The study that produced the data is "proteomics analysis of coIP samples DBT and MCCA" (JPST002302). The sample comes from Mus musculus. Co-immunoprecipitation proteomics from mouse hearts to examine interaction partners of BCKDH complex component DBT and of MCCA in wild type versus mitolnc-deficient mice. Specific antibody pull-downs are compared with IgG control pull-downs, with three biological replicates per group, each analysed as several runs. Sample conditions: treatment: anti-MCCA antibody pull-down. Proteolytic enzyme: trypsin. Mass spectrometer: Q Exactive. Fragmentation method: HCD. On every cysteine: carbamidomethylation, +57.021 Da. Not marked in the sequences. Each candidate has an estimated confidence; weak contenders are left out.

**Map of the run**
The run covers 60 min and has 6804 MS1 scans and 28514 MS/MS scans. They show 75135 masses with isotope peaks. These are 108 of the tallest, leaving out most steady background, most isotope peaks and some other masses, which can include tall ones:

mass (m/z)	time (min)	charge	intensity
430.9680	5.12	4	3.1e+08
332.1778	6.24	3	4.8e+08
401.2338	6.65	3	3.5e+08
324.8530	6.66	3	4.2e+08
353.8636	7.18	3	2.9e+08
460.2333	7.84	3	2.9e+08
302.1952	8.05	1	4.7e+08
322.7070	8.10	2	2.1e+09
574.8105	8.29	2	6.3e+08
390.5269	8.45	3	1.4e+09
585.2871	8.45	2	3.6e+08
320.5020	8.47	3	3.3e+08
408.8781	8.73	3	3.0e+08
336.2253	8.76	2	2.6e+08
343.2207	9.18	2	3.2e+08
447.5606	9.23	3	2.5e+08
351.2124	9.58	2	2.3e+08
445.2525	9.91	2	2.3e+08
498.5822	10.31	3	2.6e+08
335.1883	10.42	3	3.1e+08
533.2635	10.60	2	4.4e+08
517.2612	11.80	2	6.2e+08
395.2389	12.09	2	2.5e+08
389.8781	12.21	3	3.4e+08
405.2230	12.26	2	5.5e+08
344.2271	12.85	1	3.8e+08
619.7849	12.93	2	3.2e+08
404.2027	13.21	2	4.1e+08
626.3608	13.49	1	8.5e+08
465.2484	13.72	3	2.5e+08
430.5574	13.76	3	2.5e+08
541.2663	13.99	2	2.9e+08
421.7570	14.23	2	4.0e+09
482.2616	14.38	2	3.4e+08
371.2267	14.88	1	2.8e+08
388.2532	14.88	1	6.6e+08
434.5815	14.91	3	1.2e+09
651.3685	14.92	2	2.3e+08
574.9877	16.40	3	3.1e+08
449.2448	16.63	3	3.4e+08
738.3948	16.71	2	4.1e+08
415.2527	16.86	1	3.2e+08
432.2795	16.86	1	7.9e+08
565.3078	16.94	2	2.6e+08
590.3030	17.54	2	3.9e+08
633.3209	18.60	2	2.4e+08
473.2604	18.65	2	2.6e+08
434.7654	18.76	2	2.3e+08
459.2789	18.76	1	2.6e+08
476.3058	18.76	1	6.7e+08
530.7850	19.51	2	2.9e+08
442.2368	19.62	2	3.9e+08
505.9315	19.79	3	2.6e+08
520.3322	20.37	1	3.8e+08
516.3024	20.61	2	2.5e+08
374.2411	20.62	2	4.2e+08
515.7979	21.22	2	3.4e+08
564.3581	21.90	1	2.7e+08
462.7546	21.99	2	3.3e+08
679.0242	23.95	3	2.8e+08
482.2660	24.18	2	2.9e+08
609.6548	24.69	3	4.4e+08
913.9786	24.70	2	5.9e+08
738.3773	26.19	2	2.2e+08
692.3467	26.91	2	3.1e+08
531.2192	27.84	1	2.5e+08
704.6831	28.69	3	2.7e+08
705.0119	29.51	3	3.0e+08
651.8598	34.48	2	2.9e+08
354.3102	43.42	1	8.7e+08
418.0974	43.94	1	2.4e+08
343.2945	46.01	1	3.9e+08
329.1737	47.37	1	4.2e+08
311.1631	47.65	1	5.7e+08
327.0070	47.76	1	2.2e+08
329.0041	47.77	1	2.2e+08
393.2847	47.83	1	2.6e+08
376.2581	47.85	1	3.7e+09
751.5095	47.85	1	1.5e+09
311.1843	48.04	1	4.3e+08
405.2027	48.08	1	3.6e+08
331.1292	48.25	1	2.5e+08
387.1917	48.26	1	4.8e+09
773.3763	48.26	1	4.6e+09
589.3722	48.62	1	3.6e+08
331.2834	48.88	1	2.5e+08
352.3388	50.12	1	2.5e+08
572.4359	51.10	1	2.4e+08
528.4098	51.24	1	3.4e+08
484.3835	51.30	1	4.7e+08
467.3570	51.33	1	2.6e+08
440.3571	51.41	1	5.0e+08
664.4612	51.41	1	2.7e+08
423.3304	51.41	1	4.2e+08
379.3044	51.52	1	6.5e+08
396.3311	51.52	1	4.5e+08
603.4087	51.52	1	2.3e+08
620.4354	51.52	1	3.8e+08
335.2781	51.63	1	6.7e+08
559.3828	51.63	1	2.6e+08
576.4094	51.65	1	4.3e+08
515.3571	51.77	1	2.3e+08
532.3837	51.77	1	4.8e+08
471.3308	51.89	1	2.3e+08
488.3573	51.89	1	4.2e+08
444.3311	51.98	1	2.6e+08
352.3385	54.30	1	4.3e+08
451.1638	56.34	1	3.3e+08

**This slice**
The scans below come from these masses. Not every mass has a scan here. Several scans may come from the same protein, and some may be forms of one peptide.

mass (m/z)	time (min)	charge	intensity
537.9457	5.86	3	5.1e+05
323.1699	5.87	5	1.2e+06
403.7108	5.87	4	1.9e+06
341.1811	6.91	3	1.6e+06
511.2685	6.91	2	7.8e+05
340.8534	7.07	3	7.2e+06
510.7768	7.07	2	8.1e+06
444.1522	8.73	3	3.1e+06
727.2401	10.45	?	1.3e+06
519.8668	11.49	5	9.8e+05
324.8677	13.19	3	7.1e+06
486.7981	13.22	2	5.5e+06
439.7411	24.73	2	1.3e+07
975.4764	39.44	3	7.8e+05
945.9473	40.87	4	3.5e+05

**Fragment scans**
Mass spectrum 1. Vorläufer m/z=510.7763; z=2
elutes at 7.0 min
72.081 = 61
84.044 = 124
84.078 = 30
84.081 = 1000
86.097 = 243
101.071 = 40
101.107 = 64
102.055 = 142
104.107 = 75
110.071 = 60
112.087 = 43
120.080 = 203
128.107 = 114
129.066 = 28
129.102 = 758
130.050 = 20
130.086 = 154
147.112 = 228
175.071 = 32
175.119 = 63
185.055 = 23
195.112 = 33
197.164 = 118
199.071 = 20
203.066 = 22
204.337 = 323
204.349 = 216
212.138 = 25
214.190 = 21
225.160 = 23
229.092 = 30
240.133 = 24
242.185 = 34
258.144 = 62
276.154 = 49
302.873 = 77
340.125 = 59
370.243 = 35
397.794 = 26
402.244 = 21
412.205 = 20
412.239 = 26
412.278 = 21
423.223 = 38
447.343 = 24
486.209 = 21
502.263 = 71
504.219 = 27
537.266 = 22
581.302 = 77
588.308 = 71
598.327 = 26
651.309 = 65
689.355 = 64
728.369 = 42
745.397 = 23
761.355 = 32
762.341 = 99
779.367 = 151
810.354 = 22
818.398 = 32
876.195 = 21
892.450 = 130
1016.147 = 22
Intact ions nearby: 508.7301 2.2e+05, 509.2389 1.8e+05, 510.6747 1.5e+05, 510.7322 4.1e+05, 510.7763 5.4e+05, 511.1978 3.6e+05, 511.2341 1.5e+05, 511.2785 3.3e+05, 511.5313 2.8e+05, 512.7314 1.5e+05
Peak annotations: y(1) +K = 147.112; y(2) +E = 276.154; y(3) +F = 423.223; y(4) +N = 537.266; y(5) +N = 651.309; y(6) +Q = 779.367; y(7) +I = 892.450; b(2) +KI = 242.185; b(3) +Q = 370.243; b(5) +NN = 598.327; b(6) +F = 745.397; y(1)-H2O = 129.102; y(1)-NH3 = 130.086; y(2)-H2O = 258.144; y(6)-H2O = 761.355; y(6)-NH3 = 762.341; b(2)-NH3 = 225.160; b(5)-NH3 = 581.302; b(6)-NH3 = 728.369; a(1) = 101.107; a(2) = 214.190; precursor-NH3^2 = 502.263; int. QNNF = 504.219; imm. E-H2O = 84.044; imm. K-NH3 = 84.081; imm. L/I = 86.097; imm. Q = 101.071; imm. E = 102.055; imm. F = 120.080
Candidates, best first:
  KIQNNFEK (prob. 99%)
From: Glycogen debranching enzyme (Agl, F8VPN4)

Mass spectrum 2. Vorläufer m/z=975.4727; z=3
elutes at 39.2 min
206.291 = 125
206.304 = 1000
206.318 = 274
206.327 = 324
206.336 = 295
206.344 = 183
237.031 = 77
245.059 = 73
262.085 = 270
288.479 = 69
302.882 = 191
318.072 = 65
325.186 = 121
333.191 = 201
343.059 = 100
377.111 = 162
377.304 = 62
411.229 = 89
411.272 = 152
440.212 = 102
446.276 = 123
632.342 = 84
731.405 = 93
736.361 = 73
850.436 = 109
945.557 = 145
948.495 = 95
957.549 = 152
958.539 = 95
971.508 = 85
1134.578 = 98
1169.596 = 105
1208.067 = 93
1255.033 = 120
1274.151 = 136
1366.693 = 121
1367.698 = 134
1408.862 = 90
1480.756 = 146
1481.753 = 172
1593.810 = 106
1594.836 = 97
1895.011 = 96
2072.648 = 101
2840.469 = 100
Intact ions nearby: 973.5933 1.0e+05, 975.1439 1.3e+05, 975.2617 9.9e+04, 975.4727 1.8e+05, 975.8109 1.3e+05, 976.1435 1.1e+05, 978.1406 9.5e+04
Peak annotations: y(2) +WK = 333.191; y(3) +L = 446.276; y(5) +AD = 632.342; y(6) +V = 731.405; y(12) = 1366.693; y(13) +N = 1480.756; y(14) +L = 1593.810; y(23)^2 = 1274.151; b(2) +NM[+15.9949] = 262.085; b(3) +D = 377.111; b(2)-NH3 = 245.059; int. PLN = 325.186; int. DPLN = 440.212; y(12) isotope = 1367.698; y(13) isotope = 1481.753
Candidates, best first:
  NM[+15.9949]DPLNDNVTSLLNASSDKFVADLWK isolated at M+1 (prob. 65%)
  NM[+15.9949]DPLN[+0.9840]DNVTSLLNASSDKFVADLWK (prob. 10%)
  NM[+15.9949]DPLNDN[+0.9840]VTSLLNASSDKFVADLWK (prob. 10%)
From: Myosin-11 (Myh11, O08638)

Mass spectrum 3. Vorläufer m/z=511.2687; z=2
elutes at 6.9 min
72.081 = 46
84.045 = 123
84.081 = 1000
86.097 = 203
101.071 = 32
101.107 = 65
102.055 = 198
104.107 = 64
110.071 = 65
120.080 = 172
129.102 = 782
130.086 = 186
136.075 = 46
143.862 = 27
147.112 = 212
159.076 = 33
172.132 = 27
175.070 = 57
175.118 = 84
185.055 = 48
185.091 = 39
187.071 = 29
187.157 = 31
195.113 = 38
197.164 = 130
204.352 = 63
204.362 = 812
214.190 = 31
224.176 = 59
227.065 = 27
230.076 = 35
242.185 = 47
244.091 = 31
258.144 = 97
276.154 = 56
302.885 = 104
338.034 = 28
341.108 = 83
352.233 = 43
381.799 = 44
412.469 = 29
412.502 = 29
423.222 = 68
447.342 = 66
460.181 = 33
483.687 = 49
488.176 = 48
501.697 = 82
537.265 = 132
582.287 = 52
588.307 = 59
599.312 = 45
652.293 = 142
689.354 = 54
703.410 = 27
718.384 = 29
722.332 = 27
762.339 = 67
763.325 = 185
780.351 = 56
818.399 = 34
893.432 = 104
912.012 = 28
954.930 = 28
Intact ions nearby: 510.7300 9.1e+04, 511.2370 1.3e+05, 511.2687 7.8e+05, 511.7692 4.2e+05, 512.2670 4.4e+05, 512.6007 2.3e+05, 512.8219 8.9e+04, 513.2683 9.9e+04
Against scan 1, this peptide measures about 0.98 Da heavier. Shared peaks include scan 1's b(2), y(1), y(2), y(3) and y(4). Shifted by that mass: scan 1's b(5) to 599.312, y(5) to 652.293, y(6) to 780.351, y(7) to 893.432.
Peak annotations: y(1) +K = 147.112; y(2) +E = 276.154; y(3) +F = 423.222; y(4) +N = 537.265; y(5) +N[+0.9840] = 652.293; y(6) +Q = 780.351; y(7) +I = 893.432; b(2) +KI = 242.185; b(5) +QN[+0.9840]N = 599.312; y(1)-H2O = 129.102; y(1)-NH3 = 130.086; y(2)-H2O = 258.144; y(6)-H2O = 762.339; y(6)-NH3 = 763.325; b(2)-H2O = 224.176; b(3)-H2O = 352.233; b(5)-NH3 = 582.287; a(1) = 101.107; a(2) = 214.190; imm. E-H2O = 84.045; imm. K-NH3 = 84.081; imm. L/I = 86.097; imm. Q = 101.071; imm. E = 102.055; imm. F = 120.080
Candidates, best first:
  KIQN[+0.9840]NFEK (prob. 90%)
  KIQNN[+0.9840]FEK (prob. 10%)
From: Glycogen debranching enzyme (Agl, F8VPN4)

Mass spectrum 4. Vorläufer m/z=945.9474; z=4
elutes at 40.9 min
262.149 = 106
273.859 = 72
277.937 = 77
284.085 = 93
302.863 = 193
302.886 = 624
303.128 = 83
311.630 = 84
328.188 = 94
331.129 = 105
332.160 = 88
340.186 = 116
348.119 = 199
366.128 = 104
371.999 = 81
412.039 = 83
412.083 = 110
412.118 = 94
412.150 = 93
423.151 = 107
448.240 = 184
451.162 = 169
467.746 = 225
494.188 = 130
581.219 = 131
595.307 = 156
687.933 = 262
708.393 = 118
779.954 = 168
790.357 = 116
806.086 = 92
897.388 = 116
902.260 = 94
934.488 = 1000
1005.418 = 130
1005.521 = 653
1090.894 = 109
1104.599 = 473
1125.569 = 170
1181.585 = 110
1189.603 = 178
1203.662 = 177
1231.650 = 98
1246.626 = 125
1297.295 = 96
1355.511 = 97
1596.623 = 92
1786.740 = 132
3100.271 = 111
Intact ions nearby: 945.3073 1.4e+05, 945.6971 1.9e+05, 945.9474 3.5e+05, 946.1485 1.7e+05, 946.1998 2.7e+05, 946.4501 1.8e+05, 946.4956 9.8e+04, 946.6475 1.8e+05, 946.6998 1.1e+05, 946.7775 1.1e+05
Peak annotations: y(4) = 448.240; y(5) +F = 595.307; y(6) +L = 708.393; y(8) +PE = 934.488; y(8)^2 = 467.746; y(9) +A = 1005.521; y(10) +V = 1104.599; y(11) +V = 1203.662; b(3) +DSY = 366.128; b(4) +G = 423.151; b(5) +A = 494.188; b(6) +S = 581.219; b(15) = 1786.740; b(3)-H2O = 348.119; int. GASS = 303.128; int. PEL = 340.186
Candidates, best first:
  DSYGASSPWCDYQLRPNFTIAM[+15.9949]VVAPELFTAEK isolated at M+1 (prob. 65%)
  DSYGASSPW[+15.9949]CDYQLRPNFTIAMVVAPELFTAEK isolated at M+1 (prob. 10%)
  DSYGASSPWCDYQLRP[+15.9949]NFTIAMVVAPELFTAEK isolated at M+1 (prob. 5%)
From: Glycogen debranching enzyme (Agl, F8VPN4), if the peptide is right

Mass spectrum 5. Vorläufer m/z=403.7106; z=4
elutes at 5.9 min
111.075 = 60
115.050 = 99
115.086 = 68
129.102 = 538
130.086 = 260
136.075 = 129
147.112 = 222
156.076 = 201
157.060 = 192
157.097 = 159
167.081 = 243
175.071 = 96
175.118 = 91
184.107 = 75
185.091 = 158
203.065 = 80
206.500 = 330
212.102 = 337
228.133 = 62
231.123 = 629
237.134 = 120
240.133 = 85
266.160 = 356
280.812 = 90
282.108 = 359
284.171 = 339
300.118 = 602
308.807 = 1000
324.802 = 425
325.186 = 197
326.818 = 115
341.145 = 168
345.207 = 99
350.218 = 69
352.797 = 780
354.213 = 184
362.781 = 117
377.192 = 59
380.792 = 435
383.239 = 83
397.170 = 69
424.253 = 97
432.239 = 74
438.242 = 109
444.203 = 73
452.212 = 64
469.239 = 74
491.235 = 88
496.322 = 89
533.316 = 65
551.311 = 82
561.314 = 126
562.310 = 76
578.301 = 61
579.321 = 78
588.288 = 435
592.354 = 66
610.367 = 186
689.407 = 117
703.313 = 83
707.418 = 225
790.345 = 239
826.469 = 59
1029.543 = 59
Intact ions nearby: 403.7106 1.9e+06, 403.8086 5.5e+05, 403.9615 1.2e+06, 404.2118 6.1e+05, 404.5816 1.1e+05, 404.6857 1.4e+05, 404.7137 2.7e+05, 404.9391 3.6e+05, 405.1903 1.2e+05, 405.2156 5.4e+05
Peak annotations: y(1) +K = 147.112; y(2) +H = 284.171; y(3) +V = 383.239; y(4) +L = 496.322; y(5) +N = 610.367; y(6) +P = 707.418; y(6)^2 = 354.213; y(9)^2 +EKH = 551.311; y(11)^3 +PN = 438.242; b(2) +PS = 185.091; b(3) +D = 300.118; b(4) +P = 397.170; y(1)-H2O = 129.102; y(1)-NH3 = 130.086; y(2)-H2O = 266.160; b(2)-H2O = 167.081; b(3)-H2O = 282.108; b(8)-H2O^2 = 444.203; a(2) = 157.097; int. PNL = 325.186; int. PNE = 341.145; int. LVH = 350.218; int. PNLV = 424.253; int. PNEK = 469.239; int. PNLVH = 561.314
Candidates, best first:
  PSDPNEKHPNLVHK (prob. 99%)
From: Glycogen debranching enzyme (Agl, F8VPN4)

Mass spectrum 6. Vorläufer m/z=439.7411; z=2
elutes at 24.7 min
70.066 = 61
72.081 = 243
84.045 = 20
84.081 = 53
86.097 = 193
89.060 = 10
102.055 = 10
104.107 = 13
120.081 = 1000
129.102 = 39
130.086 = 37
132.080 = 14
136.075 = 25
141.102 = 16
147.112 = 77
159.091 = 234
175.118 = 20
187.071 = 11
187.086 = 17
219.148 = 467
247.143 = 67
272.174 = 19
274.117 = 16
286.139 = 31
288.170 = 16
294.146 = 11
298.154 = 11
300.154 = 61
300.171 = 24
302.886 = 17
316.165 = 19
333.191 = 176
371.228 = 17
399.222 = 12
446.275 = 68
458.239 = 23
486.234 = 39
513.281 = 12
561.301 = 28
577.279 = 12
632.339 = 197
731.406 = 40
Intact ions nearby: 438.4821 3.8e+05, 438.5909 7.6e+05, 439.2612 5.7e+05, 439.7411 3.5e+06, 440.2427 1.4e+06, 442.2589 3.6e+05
Peak annotations: y(1) +K = 147.112; y(2) +W = 333.191; y(3) +L = 446.275; y(4) +D = 561.301; y(5) +A = 632.339; y(6) +V = 731.406; b(2) +FV = 247.143; y(1)-H2O = 129.102; y(1)-NH3 = 130.086; y(2)-NH3 = 316.165; b(3)-H2O = 300.171; a(2) = 219.148; int. AD = 187.071; int. VAD = 286.139; int. ADL = 300.154; int. VADL = 399.222; int. ADLW = 486.234; imm. V = 72.081; imm. K-NH3 = 84.081; imm. L/I = 86.097; imm. F = 120.081; imm. W = 159.091
Candidates, best first:
  FVADLWK (prob. 99%)
From: Myosin-11 (Myh11, O08638)

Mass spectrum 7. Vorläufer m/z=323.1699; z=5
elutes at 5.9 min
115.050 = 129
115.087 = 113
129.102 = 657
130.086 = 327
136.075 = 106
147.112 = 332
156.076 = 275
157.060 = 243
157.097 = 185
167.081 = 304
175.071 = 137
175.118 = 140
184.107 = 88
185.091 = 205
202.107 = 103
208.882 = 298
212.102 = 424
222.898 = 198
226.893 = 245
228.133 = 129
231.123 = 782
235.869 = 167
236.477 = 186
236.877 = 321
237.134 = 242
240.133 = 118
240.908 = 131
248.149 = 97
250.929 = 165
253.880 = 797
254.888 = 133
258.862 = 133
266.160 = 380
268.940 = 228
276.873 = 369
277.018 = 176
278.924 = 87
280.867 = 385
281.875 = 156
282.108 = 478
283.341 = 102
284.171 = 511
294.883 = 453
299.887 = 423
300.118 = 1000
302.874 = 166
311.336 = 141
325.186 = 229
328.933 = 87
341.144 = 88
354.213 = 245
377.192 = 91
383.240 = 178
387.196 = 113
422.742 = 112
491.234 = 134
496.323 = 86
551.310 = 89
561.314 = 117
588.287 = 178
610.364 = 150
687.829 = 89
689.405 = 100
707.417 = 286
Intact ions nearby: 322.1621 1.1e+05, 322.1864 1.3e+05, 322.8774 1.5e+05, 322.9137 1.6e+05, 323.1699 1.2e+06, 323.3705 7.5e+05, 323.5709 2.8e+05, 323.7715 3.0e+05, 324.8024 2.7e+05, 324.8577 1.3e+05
Same neutral mass as scan 5, in a different charge state and at about the same time. Recurring here: that scan's y(1), y(2), y(3), y(4), y(5), y(6), y(6)^2 and y(9)^2.
Peak annotations: y(1) +K = 147.112; y(2) +H = 284.171; y(3) +V = 383.240; y(4) +L = 496.323; y(5) +N = 610.364; y(6) +P = 707.417; y(6)^2 = 354.213; y(6)^3 = 236.477; y(7)^2 +H = 422.742; y(9)^2 +EK = 551.310; b(2) +PS = 185.091; b(3) +D = 300.118; y(1)-H2O = 129.102; y(1)-NH3 = 130.086; y(2)-H2O = 266.160; b(2)-H2O = 167.081; b(3)-H2O = 282.108; a(2) = 157.097; int. PNL = 325.186; int. PNE = 341.144; int. PNLVH = 561.314
Candidates, best first:
  PSDPNEKHPNLVHK (prob. 99%)
From: Glycogen debranching enzyme (Agl, F8VPN4)

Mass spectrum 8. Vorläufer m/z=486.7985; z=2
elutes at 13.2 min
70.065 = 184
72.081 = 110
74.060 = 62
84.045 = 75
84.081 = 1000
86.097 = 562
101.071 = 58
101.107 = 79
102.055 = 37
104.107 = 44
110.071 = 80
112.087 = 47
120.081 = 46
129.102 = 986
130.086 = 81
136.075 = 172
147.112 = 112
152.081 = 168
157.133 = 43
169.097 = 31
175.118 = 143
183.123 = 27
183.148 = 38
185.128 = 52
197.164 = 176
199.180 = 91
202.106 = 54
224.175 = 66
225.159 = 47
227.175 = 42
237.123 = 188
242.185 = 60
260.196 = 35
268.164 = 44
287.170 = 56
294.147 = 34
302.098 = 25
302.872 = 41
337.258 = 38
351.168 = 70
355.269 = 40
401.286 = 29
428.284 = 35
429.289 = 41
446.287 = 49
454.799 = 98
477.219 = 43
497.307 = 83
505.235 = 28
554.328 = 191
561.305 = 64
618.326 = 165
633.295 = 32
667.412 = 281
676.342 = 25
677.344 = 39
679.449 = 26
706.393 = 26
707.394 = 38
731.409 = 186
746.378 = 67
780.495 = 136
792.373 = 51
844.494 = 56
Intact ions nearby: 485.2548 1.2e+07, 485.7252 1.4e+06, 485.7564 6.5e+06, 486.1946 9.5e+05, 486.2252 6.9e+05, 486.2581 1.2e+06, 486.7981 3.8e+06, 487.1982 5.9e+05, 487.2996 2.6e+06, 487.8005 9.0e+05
Peak annotations: y(1) +K = 147.112; y(2) +M[+15.9949] = 294.147; y(3) +G = 351.168; y(5) +PL = 561.305; y(6) +G = 618.326; y(7) +L = 731.409; y(8) +L = 844.494; b(2) +KL = 242.185; b(3) +L = 355.269; b(7) = 679.449; y(1)-H2O = 129.102; y(1)-NH3 = 130.086; y(3)-CH4SO = 287.170; y(5)-CH4SO = 497.307; y(6)-CH4SO = 554.328; y(7)-CH4SO = 667.412; y(8)-CH4SO = 780.495; b(2)-H2O = 224.175; b(2)-NH3 = 225.159; b(3)-H2O = 337.258; a(1) = 101.107; precursor-CH4SO^2 = 454.799; int. LGP = 268.164; imm. P = 70.065; imm. K-NH3 = 84.081; imm. L/I = 86.097
Candidates, best first:
  KLLGPLGM[+15.9949]K (prob. 99%)
From: Glycogen debranching enzyme (Agl, F8VPN4)

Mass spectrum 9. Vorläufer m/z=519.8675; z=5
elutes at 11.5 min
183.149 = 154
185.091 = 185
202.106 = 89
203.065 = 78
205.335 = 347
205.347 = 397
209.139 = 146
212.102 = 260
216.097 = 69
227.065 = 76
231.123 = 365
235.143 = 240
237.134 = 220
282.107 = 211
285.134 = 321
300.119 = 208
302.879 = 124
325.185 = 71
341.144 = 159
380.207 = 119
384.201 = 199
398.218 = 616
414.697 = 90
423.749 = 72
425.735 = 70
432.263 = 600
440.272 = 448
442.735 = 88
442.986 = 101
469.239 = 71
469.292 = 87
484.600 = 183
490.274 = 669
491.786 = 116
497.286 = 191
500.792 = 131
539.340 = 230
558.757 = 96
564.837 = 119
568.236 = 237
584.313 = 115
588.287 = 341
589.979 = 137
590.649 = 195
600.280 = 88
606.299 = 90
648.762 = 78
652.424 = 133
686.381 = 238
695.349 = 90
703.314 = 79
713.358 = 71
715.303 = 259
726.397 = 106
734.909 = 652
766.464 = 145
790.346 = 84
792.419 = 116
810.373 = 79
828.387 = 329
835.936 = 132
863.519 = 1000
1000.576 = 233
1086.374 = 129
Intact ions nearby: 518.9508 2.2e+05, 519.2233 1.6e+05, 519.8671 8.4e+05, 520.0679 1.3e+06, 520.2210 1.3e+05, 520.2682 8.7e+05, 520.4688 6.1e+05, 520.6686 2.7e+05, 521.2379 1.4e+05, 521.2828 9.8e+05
Peak annotations: y(3) +HKR = 440.272; y(4) +V = 539.340; y(5) +L = 652.424; y(6) +N = 766.464; y(7) +P = 863.519; y(7)^2 = 432.263; y(8) +H = 1000.576; y(8)^2 = 500.792; y(9)^2 +K = 564.837; y(11)^2 +NE = 686.381; y(12)^2 +P = 734.909; y(12)^3 = 490.274; y(13)^2 +D = 792.419; y(14)^2 +S = 835.936; y(15)^3 +P = 589.979; b(3) +LFH = 398.218; b(4) +V = 497.286; b(5) +S = 584.313; b(6) +E = 713.358; b(7) +D = 828.387; b(7)^2 = 414.697; y(7)-NH3^2 = 423.749; y(12)-NH3^2 = 726.397; b(3)-H2O = 380.207; b(6)-H2O = 695.349; b(7)-H2O = 810.373; a(4) = 469.292; int. PS = 185.091; int. SD = 203.065; int. HV-CO = 209.139; int. PN = 212.102; int. HV = 237.134; int. DPS-H2O = 282.107; int. FH = 285.134; int. DPS = 300.119; int. PNL = 325.185; int. PNE = 341.144; int. FHV = 384.201; int. PNEK = 469.239; int. PNEKH = 606.299
Candidates, best first:
  LFHVSEDPSDPNEKHPNLVHKR (prob. 99%)
From: Glycogen debranching enzyme (Agl, F8VPN4)

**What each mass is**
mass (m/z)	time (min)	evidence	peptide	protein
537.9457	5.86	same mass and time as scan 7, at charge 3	PSDPNEKHPNLVHK	Agl
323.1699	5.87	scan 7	PSDPNEKHPNLVHK	Agl
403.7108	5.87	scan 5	PSDPNEKHPNLVHK	Agl
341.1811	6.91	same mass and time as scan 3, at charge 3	KIQN[+0.9840]NFEK (site uncertain)	Agl
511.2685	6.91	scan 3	KIQN[+0.9840]NFEK (site uncertain)	Agl
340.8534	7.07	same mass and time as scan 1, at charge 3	KIQNNFEK	Agl
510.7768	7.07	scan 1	KIQNNFEK	Agl
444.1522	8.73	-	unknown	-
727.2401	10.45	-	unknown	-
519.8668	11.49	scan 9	LFHVSEDPSDPNEKHPNLVHKR	Agl
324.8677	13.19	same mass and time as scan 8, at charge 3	KLLGPLGM[+15.9949]K	Agl
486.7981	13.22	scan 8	KLLGPLGM[+15.9949]K	Agl
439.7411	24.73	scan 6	FVADLWK	Myh11
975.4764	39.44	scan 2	NM[+15.9949]DPLNDNVTSLLNASSDKFVADLWK isolated at M+1 (modification uncertain)	Myh11
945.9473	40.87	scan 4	DSYGASSPWCDYQLRPNFTIAM[+15.9949]VVAPELFTAEK isolated at M+1 (uncertain)	Agl, if the peptide is right

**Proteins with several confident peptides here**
- Scans 1, 3, 5, 7, 8 and 9: 4 peptides of Glycogen debranching enzyme (Agl, F8VPN4). These scans cover residues 1330-1359 and 1407-1415 of its 1532 residues. Scan 4 may belong here too.
- Scans 2 and 6: 2 peptides of Myosin-11 (Myh11, O08638). These scans cover residues 595-620 of its 1972 residues.